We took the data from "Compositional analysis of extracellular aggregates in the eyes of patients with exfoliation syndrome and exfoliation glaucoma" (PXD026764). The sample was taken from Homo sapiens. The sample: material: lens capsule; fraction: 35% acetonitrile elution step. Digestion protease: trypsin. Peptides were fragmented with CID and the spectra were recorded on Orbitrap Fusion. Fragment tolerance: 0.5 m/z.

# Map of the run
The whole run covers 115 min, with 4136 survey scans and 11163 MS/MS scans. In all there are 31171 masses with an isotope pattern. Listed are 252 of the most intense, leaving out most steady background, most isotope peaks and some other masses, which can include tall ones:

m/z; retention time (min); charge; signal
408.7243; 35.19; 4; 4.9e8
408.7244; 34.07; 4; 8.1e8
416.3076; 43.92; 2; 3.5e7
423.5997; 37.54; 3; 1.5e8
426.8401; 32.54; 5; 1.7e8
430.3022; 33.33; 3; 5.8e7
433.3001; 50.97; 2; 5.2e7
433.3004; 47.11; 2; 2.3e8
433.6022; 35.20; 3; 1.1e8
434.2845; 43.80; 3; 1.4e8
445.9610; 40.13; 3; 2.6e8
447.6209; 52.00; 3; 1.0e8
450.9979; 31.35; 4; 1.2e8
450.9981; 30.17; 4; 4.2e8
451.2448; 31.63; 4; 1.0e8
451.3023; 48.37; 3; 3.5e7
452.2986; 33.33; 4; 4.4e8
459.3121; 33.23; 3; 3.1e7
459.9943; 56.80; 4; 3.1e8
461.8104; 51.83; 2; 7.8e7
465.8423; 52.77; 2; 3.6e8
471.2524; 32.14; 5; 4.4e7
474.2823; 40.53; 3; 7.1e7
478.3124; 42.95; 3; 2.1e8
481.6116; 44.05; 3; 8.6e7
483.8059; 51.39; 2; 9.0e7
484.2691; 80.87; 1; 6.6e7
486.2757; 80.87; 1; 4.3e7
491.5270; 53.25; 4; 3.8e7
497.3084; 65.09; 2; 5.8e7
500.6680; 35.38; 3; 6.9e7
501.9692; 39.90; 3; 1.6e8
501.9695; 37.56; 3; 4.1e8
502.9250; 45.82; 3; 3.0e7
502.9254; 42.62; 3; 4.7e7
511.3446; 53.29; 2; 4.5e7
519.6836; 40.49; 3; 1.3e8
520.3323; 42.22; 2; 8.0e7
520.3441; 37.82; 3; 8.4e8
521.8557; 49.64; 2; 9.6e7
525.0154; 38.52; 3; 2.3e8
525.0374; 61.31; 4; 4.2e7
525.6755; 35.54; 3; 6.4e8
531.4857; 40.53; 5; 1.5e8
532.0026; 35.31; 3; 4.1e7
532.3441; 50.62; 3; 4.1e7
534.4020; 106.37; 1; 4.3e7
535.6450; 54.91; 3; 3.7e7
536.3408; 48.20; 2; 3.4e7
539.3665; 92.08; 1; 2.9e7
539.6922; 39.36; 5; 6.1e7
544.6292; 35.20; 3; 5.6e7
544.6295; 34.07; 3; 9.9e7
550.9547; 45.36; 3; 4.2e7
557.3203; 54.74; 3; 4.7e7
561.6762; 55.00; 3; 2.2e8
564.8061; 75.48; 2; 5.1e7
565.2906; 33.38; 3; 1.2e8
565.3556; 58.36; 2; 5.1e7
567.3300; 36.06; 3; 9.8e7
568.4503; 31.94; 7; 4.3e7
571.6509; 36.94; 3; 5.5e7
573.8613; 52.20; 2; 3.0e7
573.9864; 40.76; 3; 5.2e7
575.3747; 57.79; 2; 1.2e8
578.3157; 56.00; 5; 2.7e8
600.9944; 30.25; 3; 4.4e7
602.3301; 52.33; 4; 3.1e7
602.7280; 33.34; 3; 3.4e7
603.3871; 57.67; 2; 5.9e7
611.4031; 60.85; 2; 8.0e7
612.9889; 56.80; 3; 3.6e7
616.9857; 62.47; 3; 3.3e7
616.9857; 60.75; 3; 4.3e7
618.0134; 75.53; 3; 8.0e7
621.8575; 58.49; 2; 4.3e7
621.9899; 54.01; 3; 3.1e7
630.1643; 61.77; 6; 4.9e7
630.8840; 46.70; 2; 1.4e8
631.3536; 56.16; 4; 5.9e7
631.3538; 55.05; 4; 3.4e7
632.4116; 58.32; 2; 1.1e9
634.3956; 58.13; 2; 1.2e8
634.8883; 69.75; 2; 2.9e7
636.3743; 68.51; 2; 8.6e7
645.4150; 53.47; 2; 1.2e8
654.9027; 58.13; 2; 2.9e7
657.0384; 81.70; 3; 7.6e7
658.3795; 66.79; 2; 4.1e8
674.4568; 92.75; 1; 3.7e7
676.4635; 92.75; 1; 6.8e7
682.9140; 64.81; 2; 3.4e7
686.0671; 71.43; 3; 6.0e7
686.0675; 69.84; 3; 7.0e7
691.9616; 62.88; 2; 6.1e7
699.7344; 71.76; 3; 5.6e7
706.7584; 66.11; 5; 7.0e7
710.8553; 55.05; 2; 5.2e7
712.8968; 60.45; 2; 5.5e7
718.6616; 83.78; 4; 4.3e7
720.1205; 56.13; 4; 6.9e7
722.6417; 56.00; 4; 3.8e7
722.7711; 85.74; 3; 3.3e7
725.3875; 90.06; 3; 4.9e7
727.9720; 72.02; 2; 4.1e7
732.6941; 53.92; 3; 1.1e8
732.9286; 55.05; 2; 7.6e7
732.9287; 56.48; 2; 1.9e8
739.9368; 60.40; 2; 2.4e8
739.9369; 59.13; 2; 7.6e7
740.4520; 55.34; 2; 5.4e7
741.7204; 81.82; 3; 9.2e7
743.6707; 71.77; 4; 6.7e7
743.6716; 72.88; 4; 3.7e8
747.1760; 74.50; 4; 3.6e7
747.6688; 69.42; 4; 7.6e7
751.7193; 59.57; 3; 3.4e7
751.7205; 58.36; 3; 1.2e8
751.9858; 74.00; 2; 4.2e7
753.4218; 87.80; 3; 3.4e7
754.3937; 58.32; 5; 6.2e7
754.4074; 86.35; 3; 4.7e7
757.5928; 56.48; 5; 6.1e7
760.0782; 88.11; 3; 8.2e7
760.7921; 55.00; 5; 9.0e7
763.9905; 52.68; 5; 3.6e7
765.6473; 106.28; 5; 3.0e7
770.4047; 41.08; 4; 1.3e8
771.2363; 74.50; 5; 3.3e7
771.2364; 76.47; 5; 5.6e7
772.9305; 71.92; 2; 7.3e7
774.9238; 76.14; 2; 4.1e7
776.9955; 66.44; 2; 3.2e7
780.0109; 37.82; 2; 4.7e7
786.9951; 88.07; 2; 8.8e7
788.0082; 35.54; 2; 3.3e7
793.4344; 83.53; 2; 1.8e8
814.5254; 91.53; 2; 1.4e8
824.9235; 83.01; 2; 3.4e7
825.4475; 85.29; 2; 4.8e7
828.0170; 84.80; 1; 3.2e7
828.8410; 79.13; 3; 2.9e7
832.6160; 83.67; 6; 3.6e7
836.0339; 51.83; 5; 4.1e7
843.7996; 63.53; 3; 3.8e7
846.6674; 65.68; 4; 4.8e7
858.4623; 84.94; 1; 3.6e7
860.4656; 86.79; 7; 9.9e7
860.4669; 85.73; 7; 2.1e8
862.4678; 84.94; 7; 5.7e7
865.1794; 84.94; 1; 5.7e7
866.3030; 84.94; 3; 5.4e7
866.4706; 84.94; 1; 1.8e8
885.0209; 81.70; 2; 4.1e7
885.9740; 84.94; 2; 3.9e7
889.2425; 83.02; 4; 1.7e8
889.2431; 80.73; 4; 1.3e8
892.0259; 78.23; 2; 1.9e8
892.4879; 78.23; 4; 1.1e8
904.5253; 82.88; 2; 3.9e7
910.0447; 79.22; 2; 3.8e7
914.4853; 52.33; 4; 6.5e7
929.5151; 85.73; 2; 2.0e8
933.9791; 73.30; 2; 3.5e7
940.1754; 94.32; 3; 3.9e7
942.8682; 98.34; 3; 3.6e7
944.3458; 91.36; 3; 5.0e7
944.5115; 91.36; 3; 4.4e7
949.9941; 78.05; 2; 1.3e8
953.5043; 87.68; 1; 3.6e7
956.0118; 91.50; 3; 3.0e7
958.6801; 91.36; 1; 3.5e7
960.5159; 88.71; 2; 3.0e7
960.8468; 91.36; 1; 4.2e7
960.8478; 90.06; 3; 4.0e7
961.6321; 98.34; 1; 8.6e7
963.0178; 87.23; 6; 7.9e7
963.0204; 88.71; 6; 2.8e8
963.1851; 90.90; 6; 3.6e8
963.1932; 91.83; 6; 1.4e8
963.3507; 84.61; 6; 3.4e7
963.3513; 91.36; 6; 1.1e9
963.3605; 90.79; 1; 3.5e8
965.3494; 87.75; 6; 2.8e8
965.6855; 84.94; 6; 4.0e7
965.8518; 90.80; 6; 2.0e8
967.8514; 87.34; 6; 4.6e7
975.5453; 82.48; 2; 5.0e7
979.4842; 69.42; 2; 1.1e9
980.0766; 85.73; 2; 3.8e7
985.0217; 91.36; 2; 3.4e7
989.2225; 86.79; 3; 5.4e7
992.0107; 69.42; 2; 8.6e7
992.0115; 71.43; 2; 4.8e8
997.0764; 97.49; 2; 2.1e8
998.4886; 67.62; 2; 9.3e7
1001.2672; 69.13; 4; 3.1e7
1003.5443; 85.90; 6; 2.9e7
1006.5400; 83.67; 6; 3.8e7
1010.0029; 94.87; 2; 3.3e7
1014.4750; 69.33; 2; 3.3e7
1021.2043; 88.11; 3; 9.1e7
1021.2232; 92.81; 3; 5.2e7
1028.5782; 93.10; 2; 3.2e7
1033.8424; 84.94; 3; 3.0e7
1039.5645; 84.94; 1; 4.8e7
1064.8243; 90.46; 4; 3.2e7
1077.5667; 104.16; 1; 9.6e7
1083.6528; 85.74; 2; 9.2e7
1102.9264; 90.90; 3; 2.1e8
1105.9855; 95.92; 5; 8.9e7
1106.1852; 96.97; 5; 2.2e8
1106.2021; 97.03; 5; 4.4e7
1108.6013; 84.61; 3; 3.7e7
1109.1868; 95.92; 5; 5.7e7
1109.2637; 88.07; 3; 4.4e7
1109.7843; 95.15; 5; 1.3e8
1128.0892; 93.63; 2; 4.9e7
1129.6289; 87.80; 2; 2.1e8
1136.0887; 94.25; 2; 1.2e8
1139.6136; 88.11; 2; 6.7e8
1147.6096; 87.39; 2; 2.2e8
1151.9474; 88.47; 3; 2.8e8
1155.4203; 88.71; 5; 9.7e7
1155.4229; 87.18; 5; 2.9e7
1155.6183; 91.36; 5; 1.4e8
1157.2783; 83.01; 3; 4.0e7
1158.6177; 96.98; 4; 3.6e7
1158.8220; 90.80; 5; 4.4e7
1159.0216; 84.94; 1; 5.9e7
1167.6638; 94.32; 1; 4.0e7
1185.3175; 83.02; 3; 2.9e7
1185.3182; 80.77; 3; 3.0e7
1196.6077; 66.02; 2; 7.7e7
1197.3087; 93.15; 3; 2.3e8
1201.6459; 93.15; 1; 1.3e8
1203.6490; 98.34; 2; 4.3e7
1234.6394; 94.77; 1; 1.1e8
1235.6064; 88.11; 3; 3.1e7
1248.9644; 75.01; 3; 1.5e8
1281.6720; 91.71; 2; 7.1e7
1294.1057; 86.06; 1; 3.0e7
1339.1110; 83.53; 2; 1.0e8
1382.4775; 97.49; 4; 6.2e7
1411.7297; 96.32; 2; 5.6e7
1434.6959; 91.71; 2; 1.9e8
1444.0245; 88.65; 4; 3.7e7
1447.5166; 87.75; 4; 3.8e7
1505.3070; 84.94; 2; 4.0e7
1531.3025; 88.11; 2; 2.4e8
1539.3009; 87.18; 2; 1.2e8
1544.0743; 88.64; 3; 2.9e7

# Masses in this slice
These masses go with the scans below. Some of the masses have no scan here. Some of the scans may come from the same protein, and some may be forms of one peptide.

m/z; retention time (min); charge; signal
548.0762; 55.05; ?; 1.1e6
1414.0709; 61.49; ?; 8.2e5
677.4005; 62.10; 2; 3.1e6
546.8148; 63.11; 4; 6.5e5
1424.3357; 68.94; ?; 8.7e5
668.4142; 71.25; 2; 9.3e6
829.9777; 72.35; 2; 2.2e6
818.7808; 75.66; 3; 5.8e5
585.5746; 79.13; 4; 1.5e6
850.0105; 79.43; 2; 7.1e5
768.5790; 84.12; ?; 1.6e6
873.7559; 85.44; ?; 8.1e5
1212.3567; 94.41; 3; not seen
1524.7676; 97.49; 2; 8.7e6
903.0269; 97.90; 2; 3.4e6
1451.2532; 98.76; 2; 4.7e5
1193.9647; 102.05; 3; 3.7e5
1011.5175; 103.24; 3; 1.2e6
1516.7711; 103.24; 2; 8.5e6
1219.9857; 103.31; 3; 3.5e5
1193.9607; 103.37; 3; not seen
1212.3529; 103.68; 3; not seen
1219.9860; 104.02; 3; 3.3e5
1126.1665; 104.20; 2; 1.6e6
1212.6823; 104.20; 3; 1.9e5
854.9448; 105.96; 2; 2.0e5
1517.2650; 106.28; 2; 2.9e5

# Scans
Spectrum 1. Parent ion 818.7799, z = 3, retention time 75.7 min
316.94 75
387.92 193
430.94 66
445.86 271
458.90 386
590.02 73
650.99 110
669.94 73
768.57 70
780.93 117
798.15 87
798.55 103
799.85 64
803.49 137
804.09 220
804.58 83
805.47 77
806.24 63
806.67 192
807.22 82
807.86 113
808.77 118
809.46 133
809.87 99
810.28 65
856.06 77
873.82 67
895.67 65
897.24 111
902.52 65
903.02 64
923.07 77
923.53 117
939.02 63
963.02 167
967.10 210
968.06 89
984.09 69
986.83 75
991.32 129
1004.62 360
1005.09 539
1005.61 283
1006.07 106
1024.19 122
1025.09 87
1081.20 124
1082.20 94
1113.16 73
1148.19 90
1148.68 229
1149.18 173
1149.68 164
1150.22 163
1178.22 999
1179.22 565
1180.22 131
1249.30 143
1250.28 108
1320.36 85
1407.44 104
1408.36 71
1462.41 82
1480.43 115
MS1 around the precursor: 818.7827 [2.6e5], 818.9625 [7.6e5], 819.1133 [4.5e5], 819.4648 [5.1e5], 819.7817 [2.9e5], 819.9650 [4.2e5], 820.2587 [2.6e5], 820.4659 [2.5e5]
Sequence: unassigned

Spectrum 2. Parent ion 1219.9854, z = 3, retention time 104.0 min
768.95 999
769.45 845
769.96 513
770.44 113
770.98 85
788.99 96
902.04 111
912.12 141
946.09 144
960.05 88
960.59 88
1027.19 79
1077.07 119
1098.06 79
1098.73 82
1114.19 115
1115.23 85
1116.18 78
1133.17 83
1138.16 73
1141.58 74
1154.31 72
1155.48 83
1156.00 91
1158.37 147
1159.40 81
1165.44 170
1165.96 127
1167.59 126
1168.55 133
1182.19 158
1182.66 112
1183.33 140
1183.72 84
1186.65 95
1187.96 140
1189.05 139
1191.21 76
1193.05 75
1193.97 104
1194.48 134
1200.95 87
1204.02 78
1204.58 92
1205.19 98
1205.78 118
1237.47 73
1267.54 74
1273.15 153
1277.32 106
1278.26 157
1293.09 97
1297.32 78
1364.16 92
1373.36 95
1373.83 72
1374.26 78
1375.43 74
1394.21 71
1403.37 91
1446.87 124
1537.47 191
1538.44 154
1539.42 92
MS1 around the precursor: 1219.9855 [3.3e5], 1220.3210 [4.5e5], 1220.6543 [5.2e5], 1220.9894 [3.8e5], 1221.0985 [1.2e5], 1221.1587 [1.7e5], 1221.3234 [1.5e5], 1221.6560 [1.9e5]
Sequence: [TMT6plex]-DIMAEIYK[TMT6plex]N[Deamidated]GPVEGAFSVYSDFLLYK[TMT6plex]
Conf.: 70%
Source protein: Cathepsin B (CTSB, P07858), if the peptide is right
Peak labels:
m/z 768.95: b9(2+)
m/z 788.99: b5
m/z 902.04: b6
m/z 912.12: y5
m/z 960.05: b13(2+)
m/z 1027.19: y6
m/z 1098.06: b16(2+)
m/z 1114.19: y7
m/z 1115.23: y7 iso1
m/z 1141.58: b17(2+)
m/z 1277.32: y8
m/z 1373.36: b21(2+)
m/z 1446.87: b22(2+)
m/z 1537.47: b9
m/z 1538.44: b9 iso1

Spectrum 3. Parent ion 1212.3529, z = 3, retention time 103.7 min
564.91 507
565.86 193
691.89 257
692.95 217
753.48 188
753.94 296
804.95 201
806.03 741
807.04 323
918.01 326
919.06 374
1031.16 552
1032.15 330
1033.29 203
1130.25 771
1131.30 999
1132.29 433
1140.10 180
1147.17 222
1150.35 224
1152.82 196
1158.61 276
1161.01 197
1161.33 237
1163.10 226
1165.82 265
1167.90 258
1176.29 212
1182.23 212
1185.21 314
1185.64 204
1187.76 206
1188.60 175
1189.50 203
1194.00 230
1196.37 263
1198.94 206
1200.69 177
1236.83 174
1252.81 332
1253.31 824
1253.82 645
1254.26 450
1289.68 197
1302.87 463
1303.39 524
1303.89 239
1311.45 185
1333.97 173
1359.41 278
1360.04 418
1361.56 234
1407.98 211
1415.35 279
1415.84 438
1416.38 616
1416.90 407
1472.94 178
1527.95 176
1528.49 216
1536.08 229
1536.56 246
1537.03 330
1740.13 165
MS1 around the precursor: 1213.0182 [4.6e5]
Sequence: [TMT6plex]-GYNQILIVPMGATSILIDEAAASRN[Deamidated]FLAVK[TMT6plex]
Conf.: 30%
Runners-up: [TMT6plex]-GYN[Deamidated]QILIVPMGATSILIDEAAASRNFLAVK[TMT6plex] (prob. 15%)
Source protein: Papilin (PAPLN, O95428), if the peptide is right
Peak labels, assuming the first:
m/z 691.89: b4
m/z 804.95: b5
m/z 1031.16: b7
m/z 1032.15: b7 iso1
m/z 1130.25: b8
m/z 1200.69: b21(2+)
m/z 1253.31: y22(2+)
m/z 1302.87: y23(2+)
m/z 1359.41: y11-H2O or y24(2+)
m/z 1415.84: y25(2+)
m/z 1536.08: y27(2+) or b27-H2O(2+)

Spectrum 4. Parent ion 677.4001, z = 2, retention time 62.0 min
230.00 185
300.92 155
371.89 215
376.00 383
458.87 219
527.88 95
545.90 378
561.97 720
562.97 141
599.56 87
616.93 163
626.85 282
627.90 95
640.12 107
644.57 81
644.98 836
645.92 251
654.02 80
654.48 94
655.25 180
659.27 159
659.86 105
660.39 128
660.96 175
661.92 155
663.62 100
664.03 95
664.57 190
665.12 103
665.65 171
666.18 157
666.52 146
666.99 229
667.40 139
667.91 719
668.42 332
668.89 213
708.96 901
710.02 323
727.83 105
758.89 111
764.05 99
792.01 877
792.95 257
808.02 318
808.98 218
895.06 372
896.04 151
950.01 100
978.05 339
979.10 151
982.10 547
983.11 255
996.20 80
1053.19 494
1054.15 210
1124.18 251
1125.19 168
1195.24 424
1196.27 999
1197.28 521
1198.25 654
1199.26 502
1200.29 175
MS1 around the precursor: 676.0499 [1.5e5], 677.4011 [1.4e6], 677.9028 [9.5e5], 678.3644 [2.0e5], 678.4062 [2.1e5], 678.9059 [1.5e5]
Sequence: [TMT6plex]-AASSVFWK[TMT6plex]
Conf.: 99%
Source protein: Divergent protein kinase domain 1C (DIPK1C, Q0P6D2)
Peak labels:
m/z 300.92: b1
m/z 371.89: b2
m/z 376.00: y1
m/z 458.87: b3
m/z 527.88: b4-H2O
m/z 545.90: b4
m/z 561.97: y2
m/z 562.97: y2 iso1
m/z 644.98: b5
m/z 645.92: b5 iso1
m/z 667.91: precursor-H2O(2+)
m/z 708.96: y3
m/z 710.02: y3 iso1
m/z 792.01: b6
m/z 792.95: b6 iso1
m/z 808.02: y4
m/z 895.06: y5
m/z 896.04: y5 iso1
m/z 978.05: b7
m/z 979.10: b7 iso1
m/z 982.10: y6
m/z 983.11: y6 iso1
m/z 1053.19: y7
m/z 1054.15: y7 iso1

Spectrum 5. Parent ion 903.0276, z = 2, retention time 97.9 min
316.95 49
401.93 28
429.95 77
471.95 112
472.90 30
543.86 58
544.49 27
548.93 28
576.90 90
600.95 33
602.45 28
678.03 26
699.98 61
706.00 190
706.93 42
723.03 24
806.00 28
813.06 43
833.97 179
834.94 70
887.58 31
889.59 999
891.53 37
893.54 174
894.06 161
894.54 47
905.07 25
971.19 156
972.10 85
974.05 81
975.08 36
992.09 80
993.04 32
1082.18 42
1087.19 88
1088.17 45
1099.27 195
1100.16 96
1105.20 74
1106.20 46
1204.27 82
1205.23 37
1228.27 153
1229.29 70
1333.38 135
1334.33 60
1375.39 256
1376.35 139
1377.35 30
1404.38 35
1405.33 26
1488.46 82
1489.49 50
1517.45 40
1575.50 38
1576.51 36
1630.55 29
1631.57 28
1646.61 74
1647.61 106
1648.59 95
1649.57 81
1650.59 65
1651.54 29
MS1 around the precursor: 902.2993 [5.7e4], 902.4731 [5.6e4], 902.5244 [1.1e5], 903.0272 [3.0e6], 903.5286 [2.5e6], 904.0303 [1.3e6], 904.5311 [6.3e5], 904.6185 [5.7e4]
Sequence: [TMT6plex]-SIFEQASIVEALLR
Conf.: 99%
Source protein: Mesoderm-specific transcript homolog protein (MEST, Q5EB52)
Peak labels:
m/z 316.95: b1
m/z 401.93: a2
m/z 429.95: b2
m/z 471.95: y4
m/z 472.90: y4 iso1
m/z 548.93: a3
m/z 576.90: b3
m/z 600.95: y5
m/z 678.03: a4
m/z 699.98: y6
m/z 706.00: b4
m/z 706.93: b4 iso1
m/z 806.00: a5
m/z 813.06: y7
m/z 833.97: b5
m/z 834.94: b5 iso1
m/z 893.54: precursor-H2O(2+)
m/z 905.07: b6
m/z 971.19: y9
m/z 972.10: y9 iso1
m/z 974.05: b7-H2O
m/z 992.09: b7
m/z 993.04: b7 iso1
m/z 1082.18: y10-NH3
m/z 1087.19: b8-H2O
m/z 1099.27: y10
m/z 1100.16: y10 iso1
m/z 1105.20: b8
m/z 1106.20: b8 iso1
m/z 1204.27: b9
m/z 1205.23: b9 iso1
m/z 1228.27: y11
m/z 1229.29: y11 iso1
m/z 1333.38: b10
m/z 1334.33: b10 iso1
m/z 1375.39: y12
m/z 1376.35: y12 iso1
m/z 1404.38: b11
m/z 1405.33: b11 iso1
m/z 1488.46: y13
m/z 1517.45: b12
m/z 1630.55: b13
m/z 1631.57: b13 iso1

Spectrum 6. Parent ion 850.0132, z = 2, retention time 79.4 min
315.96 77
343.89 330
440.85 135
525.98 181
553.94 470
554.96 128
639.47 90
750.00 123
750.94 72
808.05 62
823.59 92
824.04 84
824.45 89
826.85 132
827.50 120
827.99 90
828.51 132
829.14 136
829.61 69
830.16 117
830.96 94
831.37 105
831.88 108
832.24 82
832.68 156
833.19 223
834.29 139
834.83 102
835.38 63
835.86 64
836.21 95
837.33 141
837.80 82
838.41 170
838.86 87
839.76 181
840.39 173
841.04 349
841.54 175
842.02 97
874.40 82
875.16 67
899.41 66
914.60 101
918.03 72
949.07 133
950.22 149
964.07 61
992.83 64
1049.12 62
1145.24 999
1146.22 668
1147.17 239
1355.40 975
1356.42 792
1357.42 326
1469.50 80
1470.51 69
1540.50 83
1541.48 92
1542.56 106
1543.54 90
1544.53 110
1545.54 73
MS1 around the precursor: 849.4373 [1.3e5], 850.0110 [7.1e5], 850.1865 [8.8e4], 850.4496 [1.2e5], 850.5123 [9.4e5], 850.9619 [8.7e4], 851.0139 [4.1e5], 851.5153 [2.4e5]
Sequence: [TMT6plex]-NPLPVTLTNVVFR
Conf.: 65%
Source protein: Protein-glutamine gamma-glutamyltransferase K (TGM1, P22735), if the peptide is right
Peak labels:
m/z 315.96: a1
m/z 343.89: b1
m/z 440.85: b2
m/z 525.98: a3
m/z 553.94: b3
m/z 554.96: b3 iso1
m/z 750.00: b5
m/z 750.94: b5 iso1
m/z 833.19: b6-H2O
m/z 834.29: b6-H2O iso1
m/z 841.04: precursor-H2O(2+)
m/z 949.07: y8
m/z 1145.24: y10
m/z 1146.22: y10 iso1
m/z 1355.40: y12
m/z 1356.42: y12 iso1

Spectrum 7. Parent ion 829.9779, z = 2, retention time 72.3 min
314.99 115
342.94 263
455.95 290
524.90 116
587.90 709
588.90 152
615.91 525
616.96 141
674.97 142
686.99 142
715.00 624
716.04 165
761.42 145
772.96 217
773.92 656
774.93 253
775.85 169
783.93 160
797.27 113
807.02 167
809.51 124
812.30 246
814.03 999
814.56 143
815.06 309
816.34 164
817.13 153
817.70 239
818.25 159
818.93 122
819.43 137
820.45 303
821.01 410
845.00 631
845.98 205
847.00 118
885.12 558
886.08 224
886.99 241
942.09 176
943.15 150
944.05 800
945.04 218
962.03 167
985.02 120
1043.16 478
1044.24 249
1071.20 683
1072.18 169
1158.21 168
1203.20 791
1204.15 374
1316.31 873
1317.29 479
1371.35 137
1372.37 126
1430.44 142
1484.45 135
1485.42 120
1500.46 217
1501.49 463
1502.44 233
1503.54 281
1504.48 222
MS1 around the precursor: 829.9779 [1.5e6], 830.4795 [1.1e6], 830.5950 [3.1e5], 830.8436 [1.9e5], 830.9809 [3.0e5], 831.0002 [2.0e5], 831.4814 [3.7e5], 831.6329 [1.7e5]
Sequence: [TMT6plex]-LLC[Carbamidomethyl]VVAGESVNIR
Conf.: 99%
Source protein: Papilin (PAPLN, O95428)
Peak labels:
m/z 314.99: a1
m/z 342.94: b1
m/z 455.95: b2
m/z 587.90: y5
m/z 588.90: y5 iso1
m/z 615.91: b3
m/z 616.96: b3 iso1
m/z 686.99: a4
m/z 715.00: b4
m/z 716.04: b4 iso1
m/z 773.92: y7
m/z 774.93: y7 iso1
m/z 814.03: b5
m/z 821.01: precursor-H2O(2+)
m/z 845.00: y8
m/z 845.98: y8 iso1
m/z 885.12: b6
m/z 886.08: b6 iso1
m/z 942.09: b7
m/z 944.05: y9
m/z 945.04: y9 iso1
m/z 1043.16: y10
m/z 1044.24: y10 iso1
m/z 1071.20: b8
m/z 1072.18: b8 iso1
m/z 1158.21: b9
m/z 1203.20: y11
m/z 1204.15: y11 iso1
m/z 1316.31: y12
m/z 1317.29: y12 iso1
m/z 1371.35: b11
m/z 1372.37: b11 iso1
m/z 1484.45: b12
m/z 1485.42: b12 iso1

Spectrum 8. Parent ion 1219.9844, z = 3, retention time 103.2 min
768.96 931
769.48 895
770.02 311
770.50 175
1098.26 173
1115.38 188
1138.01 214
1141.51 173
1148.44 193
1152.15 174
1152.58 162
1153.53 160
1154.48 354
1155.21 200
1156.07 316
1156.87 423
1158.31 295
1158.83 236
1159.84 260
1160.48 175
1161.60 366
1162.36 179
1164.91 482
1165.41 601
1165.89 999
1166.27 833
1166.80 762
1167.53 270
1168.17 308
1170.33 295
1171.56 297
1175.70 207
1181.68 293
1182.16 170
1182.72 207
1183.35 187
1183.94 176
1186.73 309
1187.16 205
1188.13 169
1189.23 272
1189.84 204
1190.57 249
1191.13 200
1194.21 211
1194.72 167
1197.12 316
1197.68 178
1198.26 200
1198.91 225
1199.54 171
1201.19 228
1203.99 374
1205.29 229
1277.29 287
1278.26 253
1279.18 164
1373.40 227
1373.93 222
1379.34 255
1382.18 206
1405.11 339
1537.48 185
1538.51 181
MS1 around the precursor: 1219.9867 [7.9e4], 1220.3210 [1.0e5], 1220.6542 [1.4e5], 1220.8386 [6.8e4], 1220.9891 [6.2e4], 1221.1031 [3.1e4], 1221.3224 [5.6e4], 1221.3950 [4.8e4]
Sequence: unidentified

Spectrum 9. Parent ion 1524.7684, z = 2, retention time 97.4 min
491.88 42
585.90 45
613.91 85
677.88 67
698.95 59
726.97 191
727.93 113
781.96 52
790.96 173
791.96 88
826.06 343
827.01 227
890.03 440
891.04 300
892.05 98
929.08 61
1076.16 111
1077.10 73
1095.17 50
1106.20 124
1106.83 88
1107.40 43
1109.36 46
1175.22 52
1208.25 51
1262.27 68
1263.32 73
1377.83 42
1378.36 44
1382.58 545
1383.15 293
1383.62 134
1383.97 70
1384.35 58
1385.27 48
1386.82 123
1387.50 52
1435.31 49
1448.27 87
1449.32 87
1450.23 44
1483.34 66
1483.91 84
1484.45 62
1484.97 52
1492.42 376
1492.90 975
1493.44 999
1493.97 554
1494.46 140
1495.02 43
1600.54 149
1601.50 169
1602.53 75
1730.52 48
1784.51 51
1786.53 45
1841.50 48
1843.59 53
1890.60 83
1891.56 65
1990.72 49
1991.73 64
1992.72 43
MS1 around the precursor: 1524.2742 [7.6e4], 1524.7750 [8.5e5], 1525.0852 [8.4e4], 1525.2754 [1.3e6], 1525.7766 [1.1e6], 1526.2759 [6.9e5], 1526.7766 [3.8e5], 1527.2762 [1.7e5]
Sequence: [TMT6plex]-M[Oxidation]DWLVPATC[Carbamidomethyl]EPIQSVFFFSGDK[TMT6plex]
Conf.: 90%
Source protein: Vitronectin (VTN, P04004)
Peak labels:
m/z 491.88: b2
m/z 677.88: b3
m/z 781.96: y5
m/z 790.96: b4
m/z 791.96: b4 iso1
m/z 890.03: b5
m/z 891.04: b5 iso1
m/z 929.08: y6
m/z 1076.16: y7
m/z 1077.10: y7 iso1
m/z 1175.22: y8
m/z 1262.27: y9
m/z 1448.27: b10
m/z 1449.32: b10 iso1
m/z 1600.54: y12
m/z 1601.50: y12 iso1
m/z 1786.53: b13
m/z 1990.72: y15
m/z 1991.73: y15 iso1

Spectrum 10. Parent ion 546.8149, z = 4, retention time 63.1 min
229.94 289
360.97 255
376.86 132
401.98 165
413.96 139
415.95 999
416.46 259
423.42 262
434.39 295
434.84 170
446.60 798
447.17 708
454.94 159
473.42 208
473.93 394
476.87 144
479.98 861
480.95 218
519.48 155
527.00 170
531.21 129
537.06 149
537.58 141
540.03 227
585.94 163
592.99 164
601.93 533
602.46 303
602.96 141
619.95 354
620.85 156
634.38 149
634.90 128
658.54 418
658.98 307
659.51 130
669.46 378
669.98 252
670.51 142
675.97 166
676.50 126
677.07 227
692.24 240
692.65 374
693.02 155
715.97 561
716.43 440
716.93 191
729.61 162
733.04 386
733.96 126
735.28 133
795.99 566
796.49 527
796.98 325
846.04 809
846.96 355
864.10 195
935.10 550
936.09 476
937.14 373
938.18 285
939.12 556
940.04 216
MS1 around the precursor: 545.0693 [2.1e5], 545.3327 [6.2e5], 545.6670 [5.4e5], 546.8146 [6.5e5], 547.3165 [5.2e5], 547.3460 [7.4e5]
Sequence: [TMT6plex]-LHLC[Carbamidomethyl]DIK[TMT6plex]PENFAIR
Conf.: 40%
Source protein: Divergent protein kinase domain 1C (DIPK1C, Q0P6D2), if the peptide is right
Peak labels:
m/z 423.42: y7(2+)
m/z 434.39: b5(2+)
m/z 479.98: b2
m/z 480.95: b2 iso1
m/z 531.21: y11(3+)
m/z 602.46: y8(2+)
m/z 619.95: y5
m/z 620.85: y5 iso1
m/z 658.54: y9(2+)
m/z 669.46: b7(2+)
m/z 715.97: y10(2+)
m/z 795.99: y11(2+)
m/z 846.04: y7
m/z 846.96: y7 iso1

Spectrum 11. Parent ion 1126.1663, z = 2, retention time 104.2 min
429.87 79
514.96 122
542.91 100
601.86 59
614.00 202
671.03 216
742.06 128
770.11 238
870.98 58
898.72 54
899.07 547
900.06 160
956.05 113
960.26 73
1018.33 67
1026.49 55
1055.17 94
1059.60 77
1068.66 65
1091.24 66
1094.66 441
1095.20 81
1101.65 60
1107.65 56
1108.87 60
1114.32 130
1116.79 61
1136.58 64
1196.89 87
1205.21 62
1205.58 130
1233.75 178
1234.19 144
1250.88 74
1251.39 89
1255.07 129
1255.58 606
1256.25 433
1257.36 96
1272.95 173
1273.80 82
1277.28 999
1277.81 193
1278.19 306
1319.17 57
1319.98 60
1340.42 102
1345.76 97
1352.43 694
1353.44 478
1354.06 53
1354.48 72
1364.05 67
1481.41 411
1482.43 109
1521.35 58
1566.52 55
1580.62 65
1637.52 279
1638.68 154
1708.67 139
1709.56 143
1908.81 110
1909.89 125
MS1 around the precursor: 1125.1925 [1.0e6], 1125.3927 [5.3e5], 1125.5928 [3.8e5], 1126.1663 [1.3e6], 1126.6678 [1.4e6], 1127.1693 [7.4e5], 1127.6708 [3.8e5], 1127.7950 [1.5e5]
Sequence: [TMT6plex]-ISLAGVEPSLVQ[Deamidated]AALGQLVR
Conf.: 70%
Runners-up: [TMT6plex]-ISLAGVEPSLVQAALGQ[Deamidated]LVR (prob. 25%)
Source protein: Papilin (PAPLN, O95428)
Peak labels, assuming the first:
m/z 429.87: b2
m/z 514.96: y4
m/z 542.91: b3
m/z 614.00: b4
m/z 671.03: b5
m/z 742.06: a6
m/z 770.11: b6
m/z 899.07: b7
m/z 900.06: b7 iso1
m/z 956.05: y9
m/z 1055.17: y10
m/z 1116.79: precursor-H2O(2+)
m/z 1255.58: y12
m/z 1352.43: y13
m/z 1353.44: y13 iso1
m/z 1481.41: y14
m/z 1482.43: y14 iso1
m/z 1566.52: b14
m/z 1580.62: y15
m/z 1637.52: y16
m/z 1638.68: y16 iso1
m/z 1708.67: y17
m/z 1709.56: y17 iso1
m/z 1908.81: y19
m/z 1909.89: y19 iso1

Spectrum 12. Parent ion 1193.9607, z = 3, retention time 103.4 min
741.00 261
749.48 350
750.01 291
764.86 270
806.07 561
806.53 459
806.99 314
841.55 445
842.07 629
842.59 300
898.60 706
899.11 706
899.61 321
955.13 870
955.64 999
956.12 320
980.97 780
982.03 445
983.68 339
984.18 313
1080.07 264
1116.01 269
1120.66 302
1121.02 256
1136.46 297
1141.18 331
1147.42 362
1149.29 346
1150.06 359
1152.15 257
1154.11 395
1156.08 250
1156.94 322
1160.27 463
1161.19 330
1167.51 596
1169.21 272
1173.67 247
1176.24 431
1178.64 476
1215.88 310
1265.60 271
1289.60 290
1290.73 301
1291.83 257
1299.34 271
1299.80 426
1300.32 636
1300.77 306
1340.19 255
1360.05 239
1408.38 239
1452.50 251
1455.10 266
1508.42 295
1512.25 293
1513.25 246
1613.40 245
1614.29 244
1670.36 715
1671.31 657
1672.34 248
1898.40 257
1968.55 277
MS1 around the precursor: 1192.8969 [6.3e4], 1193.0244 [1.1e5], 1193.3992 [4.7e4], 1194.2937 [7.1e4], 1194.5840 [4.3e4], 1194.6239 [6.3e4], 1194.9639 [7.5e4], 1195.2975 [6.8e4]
Sequence: [TMT6plex]-VK[TMT6plex]LQELESLIANLGTGDEMVTDQAFEDR
Conf.: 90%
Source protein: Laminin subunit gamma-1 (LAMC1, P11047)
Peak labels:
m/z 750.01: b9(2+)
m/z 806.53: b10(2+)
m/z 842.07: b11(2+)
m/z 899.11: b12(2+)
m/z 955.64: b13(2+)
m/z 984.18: b14(2+)
m/z 1120.66: b17(2+)
m/z 1300.32: b20(2+)
m/z 1408.38: b22(2+)

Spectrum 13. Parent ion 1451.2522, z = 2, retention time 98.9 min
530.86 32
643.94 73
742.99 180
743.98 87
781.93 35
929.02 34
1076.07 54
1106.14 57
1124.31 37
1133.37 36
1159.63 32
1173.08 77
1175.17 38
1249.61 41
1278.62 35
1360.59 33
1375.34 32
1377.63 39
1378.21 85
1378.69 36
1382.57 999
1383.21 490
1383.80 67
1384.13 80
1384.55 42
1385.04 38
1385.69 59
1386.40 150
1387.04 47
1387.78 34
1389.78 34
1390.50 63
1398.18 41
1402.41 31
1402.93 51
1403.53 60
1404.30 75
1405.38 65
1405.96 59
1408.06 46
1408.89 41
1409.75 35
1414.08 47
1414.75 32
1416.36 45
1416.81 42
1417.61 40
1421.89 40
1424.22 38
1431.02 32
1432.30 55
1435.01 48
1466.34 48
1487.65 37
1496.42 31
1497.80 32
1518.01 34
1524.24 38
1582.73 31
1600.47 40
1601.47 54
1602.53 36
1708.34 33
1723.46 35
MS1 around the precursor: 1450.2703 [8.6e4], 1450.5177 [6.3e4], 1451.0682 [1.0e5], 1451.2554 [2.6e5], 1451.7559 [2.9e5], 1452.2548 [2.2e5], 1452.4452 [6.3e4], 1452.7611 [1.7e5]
Relative to scan 9, this peptide measures about 147.03 Da lighter. The peaks in common include scan 9's y5, y6, y7, y8 and y12. Shifted by that mass: that scan's b4 to 643.94 (b3 here), b5 to 742.99 (b4 here).
Sequence: [TMT6plex]-DWLVPATC[Carbamidomethyl]EPIQSVFFFSGDK[TMT6plex]
Conf.: 70%
Source protein: Vitronectin (VTN, P04004), if the peptide is right
Peak labels:
m/z 643.94: b3
m/z 742.99: b4
m/z 743.98: b4 iso1
m/z 781.93: y5
m/z 929.02: y6
m/z 1076.07: y7
m/z 1175.17: y8
m/z 1390.50: y10
m/z 1600.47: y12

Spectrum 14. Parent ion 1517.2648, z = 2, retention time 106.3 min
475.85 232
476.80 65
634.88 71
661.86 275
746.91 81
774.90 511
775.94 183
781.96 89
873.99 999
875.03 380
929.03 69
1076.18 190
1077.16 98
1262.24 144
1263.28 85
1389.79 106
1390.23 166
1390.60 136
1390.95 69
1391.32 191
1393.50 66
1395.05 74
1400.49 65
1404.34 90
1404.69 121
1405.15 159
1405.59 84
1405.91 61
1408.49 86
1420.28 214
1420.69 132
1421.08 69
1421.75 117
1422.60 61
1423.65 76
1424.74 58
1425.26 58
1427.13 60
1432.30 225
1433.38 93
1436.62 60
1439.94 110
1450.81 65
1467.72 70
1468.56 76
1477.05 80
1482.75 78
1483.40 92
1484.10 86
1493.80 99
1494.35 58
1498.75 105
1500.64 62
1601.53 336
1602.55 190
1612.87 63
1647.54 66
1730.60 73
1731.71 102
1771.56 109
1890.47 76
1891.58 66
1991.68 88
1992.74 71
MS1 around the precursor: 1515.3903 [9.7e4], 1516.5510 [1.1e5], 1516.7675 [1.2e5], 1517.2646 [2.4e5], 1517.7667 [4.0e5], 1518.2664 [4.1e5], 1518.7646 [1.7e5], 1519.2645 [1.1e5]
Relative to scan 9, this peptide measures about 15.01 Da lighter. Shared peaks include that scan's y5, y6, y7 and y9. Moved by the same mass: scan 9's b13 to 1771.56.
Sequence: [TMT6plex]-MDWLVPATC[Carbamidomethyl]EPIQ[Deamidated]SVFFFSGDK[TMT6plex]
Conf.: 90%
Source protein: Vitronectin (VTN, P04004)
Peak labels:
m/z 475.85: b2
m/z 476.80: b2 iso1
m/z 634.88: y4
m/z 661.86: b3
m/z 774.90: b4
m/z 775.94: b4 iso1
m/z 781.96: y5
m/z 873.99: b5
m/z 875.03: b5 iso1
m/z 929.03: y6
m/z 1076.18: y7
m/z 1077.16: y7 iso1
m/z 1262.24: y9
m/z 1263.28: y9 iso1
m/z 1391.32: y10
m/z 1404.34: a10
m/z 1432.30: b10
m/z 1433.38: b10 iso1
m/z 1601.53: y12
m/z 1602.55: y12 iso1
m/z 1730.60: y13
m/z 1771.56: b13
m/z 1890.47: y14
m/z 1891.58: y14 iso1
m/z 1991.68: y15
m/z 1992.74: y15 iso1

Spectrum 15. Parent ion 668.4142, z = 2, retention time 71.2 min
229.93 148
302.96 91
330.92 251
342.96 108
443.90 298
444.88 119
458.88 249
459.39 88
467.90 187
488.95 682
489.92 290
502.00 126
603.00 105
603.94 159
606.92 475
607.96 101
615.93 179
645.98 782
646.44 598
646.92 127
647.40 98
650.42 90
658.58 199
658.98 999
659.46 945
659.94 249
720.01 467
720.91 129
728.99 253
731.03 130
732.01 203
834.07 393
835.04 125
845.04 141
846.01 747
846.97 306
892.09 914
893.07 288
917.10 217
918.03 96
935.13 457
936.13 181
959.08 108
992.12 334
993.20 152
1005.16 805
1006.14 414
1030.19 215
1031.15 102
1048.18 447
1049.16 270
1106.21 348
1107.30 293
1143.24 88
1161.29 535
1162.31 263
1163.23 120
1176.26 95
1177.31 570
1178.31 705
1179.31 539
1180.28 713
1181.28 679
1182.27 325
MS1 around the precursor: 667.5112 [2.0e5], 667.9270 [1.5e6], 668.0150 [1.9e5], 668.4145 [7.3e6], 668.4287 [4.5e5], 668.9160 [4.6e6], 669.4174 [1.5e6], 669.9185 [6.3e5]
Sequence: [TMT6plex]-TIYLNTLLR
Conf.: 99%
Source protein: Cathepsin F (CTSF, Q9UBX1)
Peak labels:
m/z 302.96: a1
m/z 330.92: b1
m/z 443.90: b2
m/z 444.88: b2 iso1
m/z 502.00: y4
m/z 606.92: b3
m/z 607.96: b3 iso1
m/z 615.93: y5
m/z 658.98: precursor-H2O(2+)
m/z 720.01: b4
m/z 720.91: b4 iso1
m/z 728.99: y6
m/z 834.07: b5
m/z 835.04: b5 iso1
m/z 892.09: y7
m/z 893.07: y7 iso1
m/z 917.10: b6-H2O
m/z 918.03: b6-H2O iso1
m/z 935.13: b6
m/z 936.13: b6 iso1
m/z 1005.16: y8
m/z 1006.14: y8 iso1
m/z 1030.19: b7-H2O
m/z 1031.15: b7-H2O iso1
m/z 1048.18: b7
m/z 1049.16: b7 iso1
m/z 1143.24: b8-H2O
m/z 1161.29: b8
m/z 1162.31: b8 iso1

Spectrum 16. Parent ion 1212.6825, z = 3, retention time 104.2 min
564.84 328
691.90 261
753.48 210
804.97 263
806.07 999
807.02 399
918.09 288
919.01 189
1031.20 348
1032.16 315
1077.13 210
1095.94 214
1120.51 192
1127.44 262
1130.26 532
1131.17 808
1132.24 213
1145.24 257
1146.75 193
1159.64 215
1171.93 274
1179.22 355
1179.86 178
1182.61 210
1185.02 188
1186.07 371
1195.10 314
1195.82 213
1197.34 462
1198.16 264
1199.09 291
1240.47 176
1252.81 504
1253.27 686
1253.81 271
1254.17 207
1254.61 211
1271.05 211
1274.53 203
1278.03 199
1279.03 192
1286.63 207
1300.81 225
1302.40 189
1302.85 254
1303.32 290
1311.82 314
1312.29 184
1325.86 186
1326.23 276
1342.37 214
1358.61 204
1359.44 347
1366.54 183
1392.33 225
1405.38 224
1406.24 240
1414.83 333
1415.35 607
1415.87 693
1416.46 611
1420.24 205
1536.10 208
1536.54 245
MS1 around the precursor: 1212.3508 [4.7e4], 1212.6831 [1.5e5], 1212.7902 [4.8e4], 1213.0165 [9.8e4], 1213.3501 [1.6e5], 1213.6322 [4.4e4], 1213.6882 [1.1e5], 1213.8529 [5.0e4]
Sequence: not identified

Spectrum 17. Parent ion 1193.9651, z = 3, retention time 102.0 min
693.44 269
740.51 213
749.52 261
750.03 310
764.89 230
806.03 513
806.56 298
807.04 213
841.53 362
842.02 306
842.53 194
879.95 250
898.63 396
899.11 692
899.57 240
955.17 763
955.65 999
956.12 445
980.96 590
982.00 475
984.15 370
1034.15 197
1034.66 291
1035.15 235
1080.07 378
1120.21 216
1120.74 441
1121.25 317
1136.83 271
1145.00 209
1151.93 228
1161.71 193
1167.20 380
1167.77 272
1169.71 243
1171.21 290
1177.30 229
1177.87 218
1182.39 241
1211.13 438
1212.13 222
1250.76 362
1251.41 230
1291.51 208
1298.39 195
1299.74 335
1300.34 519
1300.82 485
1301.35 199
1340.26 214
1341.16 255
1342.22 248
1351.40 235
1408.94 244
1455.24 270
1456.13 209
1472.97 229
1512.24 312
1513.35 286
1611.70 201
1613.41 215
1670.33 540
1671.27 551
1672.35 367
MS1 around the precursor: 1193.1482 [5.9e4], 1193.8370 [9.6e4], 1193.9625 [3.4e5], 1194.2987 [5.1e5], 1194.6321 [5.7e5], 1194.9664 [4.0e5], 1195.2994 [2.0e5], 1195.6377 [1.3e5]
Same precursor as scan 12. Shared peaks include that scan's b11(2+), b12(2+), b13(2+), b14(2+), b17(2+) and b20(2+).
Sequence: [TMT6plex]-VK[TMT6plex]LQELESLIANLGTGDEMVTDQAFEDR
Conf.: 99%
Source protein: Laminin subunit gamma-1 (LAMC1, P11047)
Peak labels:
m/z 764.89: y6
m/z 842.02: b11(2+)
m/z 879.95: y7
m/z 898.63: b12(2+)
m/z 955.17: b13(2+)
m/z 980.96: y8
m/z 984.15: b14(2+)
m/z 1034.66: b15(2+)
m/z 1080.07: y9
m/z 1120.74: b17(2+)
m/z 1211.13: y10
m/z 1212.13: y10 iso1
m/z 1250.76: b19(2+)
m/z 1298.39: b7
m/z 1300.34: b20(2+)
m/z 1340.26: y11
m/z 1455.24: y12
m/z 1456.13: y12 iso1
m/z 1512.24: y13
m/z 1513.35: y13 iso1
m/z 1611.70: b10
m/z 1613.41: y14
m/z 1670.33: y15
m/z 1671.27: y15 iso1

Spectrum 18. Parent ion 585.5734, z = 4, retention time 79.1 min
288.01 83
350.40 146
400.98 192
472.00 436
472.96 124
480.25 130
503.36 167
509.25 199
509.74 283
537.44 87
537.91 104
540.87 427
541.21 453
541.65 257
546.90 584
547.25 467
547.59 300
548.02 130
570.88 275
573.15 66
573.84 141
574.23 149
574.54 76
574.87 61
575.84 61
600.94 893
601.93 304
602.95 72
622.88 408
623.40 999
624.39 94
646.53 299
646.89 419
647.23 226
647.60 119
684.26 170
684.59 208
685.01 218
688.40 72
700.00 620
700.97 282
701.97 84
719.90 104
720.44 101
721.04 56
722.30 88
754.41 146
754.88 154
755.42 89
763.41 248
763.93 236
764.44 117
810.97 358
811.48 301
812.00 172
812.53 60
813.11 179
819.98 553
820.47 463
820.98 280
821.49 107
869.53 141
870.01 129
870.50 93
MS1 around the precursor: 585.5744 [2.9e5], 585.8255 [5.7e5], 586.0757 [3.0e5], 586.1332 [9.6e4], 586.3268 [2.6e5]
Relative to scan 5, the neutral mass is about 534.22 Da heavier. Shared peaks include scan 5's y4, y6 and y7.
Sequence: [TMT6plex]-PHHYSIFEQASIVEALLR
Conf.: 95%
Source protein: Mesoderm-specific transcript homolog protein (MEST, Q5EB52)
Peak labels:
m/z 288.01: y2
m/z 400.98: y3
m/z 472.00: y4
m/z 472.96: y4 iso1
m/z 547.25: b12(3+)
m/z 573.15: a3
m/z 600.94: y5 or b3
m/z 646.89: b15(3+)
m/z 684.59: b9(2+) or b16(3+)
m/z 688.40: y12(2+)
m/z 700.00: y6
m/z 700.97: y6 iso1
m/z 763.93: b4 or b11(2+)
m/z 813.11: y7
m/z 819.98: b12(2+)
m/z 869.53: y15(2+) or b13(2+)

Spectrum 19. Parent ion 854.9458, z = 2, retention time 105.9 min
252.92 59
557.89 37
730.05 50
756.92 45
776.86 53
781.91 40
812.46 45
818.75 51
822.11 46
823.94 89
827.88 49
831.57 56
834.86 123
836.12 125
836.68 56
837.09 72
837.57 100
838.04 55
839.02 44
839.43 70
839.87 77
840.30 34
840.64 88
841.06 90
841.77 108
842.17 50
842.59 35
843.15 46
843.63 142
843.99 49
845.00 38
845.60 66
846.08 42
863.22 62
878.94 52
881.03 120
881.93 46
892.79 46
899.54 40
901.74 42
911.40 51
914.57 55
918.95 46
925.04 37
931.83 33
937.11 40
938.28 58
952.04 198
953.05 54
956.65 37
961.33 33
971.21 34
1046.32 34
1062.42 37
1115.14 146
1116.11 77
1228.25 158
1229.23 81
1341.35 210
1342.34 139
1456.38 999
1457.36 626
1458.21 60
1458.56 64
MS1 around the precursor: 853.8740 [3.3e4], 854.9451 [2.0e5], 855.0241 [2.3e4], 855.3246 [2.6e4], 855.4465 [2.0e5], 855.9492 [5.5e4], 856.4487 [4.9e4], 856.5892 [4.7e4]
Sequence: [TMT6plex]-FEEFVAYLIDPH
Conf.: 90%
Source protein: Carbohydrate sulfotransferase 11 (CHST11, Q9NPF2)
Peak labels:
m/z 252.92: y2
m/z 756.92: y6
m/z 781.91: b4
m/z 845.60: precursor-H2O(2+)
m/z 863.22: b5-H2O
m/z 881.03: b5
m/z 881.93: b5 iso1
m/z 952.04: b6
m/z 953.05: b6 iso1
m/z 1115.14: b7
m/z 1116.11: b7 iso1
m/z 1228.25: b8
m/z 1229.23: b8 iso1
m/z 1341.35: b9
m/z 1342.34: b9 iso1
m/z 1456.38: b10
m/z 1457.36: b10 iso1

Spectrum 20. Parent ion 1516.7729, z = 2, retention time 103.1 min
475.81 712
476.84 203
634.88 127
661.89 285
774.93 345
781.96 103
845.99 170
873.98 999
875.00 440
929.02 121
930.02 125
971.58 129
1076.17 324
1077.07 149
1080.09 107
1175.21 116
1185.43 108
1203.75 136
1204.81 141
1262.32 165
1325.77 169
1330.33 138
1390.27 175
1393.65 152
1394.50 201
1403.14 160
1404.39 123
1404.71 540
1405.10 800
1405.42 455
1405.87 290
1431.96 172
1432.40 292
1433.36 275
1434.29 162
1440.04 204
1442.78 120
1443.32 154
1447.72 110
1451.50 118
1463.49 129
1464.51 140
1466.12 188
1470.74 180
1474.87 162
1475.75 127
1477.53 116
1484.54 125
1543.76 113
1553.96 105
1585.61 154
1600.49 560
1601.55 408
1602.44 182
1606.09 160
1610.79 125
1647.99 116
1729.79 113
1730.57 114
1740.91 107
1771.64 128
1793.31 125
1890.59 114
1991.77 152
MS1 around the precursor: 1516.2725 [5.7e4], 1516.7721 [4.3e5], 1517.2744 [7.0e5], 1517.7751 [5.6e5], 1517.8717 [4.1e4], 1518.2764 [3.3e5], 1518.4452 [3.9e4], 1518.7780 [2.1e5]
Relative to scan 14, the neutral mass is about 0.98 Da lighter. Shared peaks include that scan's b4, b5, b10, y4, y5, y6, y7 and y9.
Sequence: [TMT6plex]-MDWLVPATC[Carbamidomethyl]EPIQSVFFFSGDK[TMT6plex]
Conf.: 99%
Source protein: Vitronectin (VTN, P04004)
Peak labels:
m/z 475.81: b2
m/z 476.84: b2 iso1
m/z 634.88: y4
m/z 661.89: b3
m/z 774.93: b4
m/z 781.96: y5
m/z 873.98: b5
m/z 875.00: b5 iso1
m/z 929.02: y6
m/z 1076.17: y7
m/z 1077.07: y7 iso1
m/z 1175.21: y8
m/z 1262.32: y9
m/z 1390.27: y10
m/z 1432.40: b10
m/z 1433.36: b10 iso1
m/z 1600.49: y12
m/z 1601.55: y12 iso1

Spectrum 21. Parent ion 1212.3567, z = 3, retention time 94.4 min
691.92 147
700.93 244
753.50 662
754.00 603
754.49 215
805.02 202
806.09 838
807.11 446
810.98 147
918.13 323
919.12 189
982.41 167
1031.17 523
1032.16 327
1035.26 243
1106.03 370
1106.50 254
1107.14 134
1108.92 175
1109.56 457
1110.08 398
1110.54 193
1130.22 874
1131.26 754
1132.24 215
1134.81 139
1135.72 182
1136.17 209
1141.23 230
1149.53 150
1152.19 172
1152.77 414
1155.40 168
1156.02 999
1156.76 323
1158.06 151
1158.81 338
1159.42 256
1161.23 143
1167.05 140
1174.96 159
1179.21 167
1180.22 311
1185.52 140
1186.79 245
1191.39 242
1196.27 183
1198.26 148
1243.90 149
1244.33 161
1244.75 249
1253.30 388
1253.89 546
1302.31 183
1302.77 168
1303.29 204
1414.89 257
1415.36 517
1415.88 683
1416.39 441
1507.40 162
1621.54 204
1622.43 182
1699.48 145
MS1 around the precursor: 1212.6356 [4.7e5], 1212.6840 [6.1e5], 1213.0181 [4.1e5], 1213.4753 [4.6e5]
Sequence: not identified

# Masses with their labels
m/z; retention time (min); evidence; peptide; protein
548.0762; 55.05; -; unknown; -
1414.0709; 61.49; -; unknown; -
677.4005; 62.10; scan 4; [TMT6plex]-AASSVFWK[TMT6plex]; DIPK1C
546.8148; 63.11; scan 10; [TMT6plex]-LHLC[Carbamidomethyl]DIK[TMT6plex]PENFAIR (only a guess); DIPK1C, if the peptide is right
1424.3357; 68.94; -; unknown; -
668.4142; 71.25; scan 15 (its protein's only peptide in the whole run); [TMT6plex]-TIYLNTLLR; CTSF (rests on one peptide)
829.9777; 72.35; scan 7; [TMT6plex]-LLC[Carbamidomethyl]VVAGESVNIR; PAPLN
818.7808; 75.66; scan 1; unknown; -
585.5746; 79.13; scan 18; [TMT6plex]-PHHYSIFEQASIVEALLR; MEST
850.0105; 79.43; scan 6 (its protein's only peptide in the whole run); [TMT6plex]-NPLPVTLTNVVFR (uncertain); TGM1, if the peptide is right (rests on one peptide)
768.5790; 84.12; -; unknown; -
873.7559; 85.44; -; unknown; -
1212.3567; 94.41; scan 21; unknown; -
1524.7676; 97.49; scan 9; [TMT6plex]-M[Oxidation]DWLVPATC[Carbamidomethyl]EPIQSVFFFSGDK[TMT6plex]; VTN
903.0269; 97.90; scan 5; [TMT6plex]-SIFEQASIVEALLR; MEST
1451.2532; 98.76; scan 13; [TMT6plex]-DWLVPATC[Carbamidomethyl]EPIQSVFFFSGDK[TMT6plex] (uncertain); VTN, if the peptide is right
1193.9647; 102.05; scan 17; [TMT6plex]-VK[TMT6plex]LQELESLIANLGTGDEMVTDQAFEDR; LAMC1
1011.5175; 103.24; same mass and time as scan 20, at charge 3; [TMT6plex]-MDWLVPATC[Carbamidomethyl]EPIQSVFFFSGDK[TMT6plex]; VTN
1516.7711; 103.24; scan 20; [TMT6plex]-MDWLVPATC[Carbamidomethyl]EPIQSVFFFSGDK[TMT6plex]; VTN
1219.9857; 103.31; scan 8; unknown; -
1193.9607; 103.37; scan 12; [TMT6plex]-VK[TMT6plex]LQELESLIANLGTGDEMVTDQAFEDR; LAMC1
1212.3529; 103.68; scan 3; [TMT6plex]-GYNQILIVPMGATSILIDEAAASRN[Deamidated]FLAVK[TMT6plex] (only a guess); PAPLN, if the peptide is right
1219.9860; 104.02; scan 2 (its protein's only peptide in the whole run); [TMT6plex]-DIMAEIYK[TMT6plex]N[Deamidated]GPVEGAFSVYSDFLLYK[TMT6plex] (uncertain); CTSB, if the peptide is right (rests on one peptide)
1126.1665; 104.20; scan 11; [TMT6plex]-ISLAGVEPSLVQ[Deamidated]AALGQLVR (site uncertain); PAPLN
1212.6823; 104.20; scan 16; unknown; -
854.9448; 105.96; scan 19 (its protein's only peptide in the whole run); [TMT6plex]-FEEFVAYLIDPH; CHST11 (rests on one peptide)
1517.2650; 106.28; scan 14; [TMT6plex]-MDWLVPATC[Carbamidomethyl]EPIQ[Deamidated]SVFFFSGDK[TMT6plex]; VTN

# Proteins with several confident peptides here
- Scans 5 and 18: 2 peptides of Mesoderm-specific transcript homolog protein (MEST, Q5EB52). These scans cover residues 115-132 of its 335 residues.
- Scans 7 and 11: 2 peptides of Papilin (PAPLN, O95428). These scans cover residues 909-928 and 1152-1164 of its 1278 residues. Scan 3 may belong here too.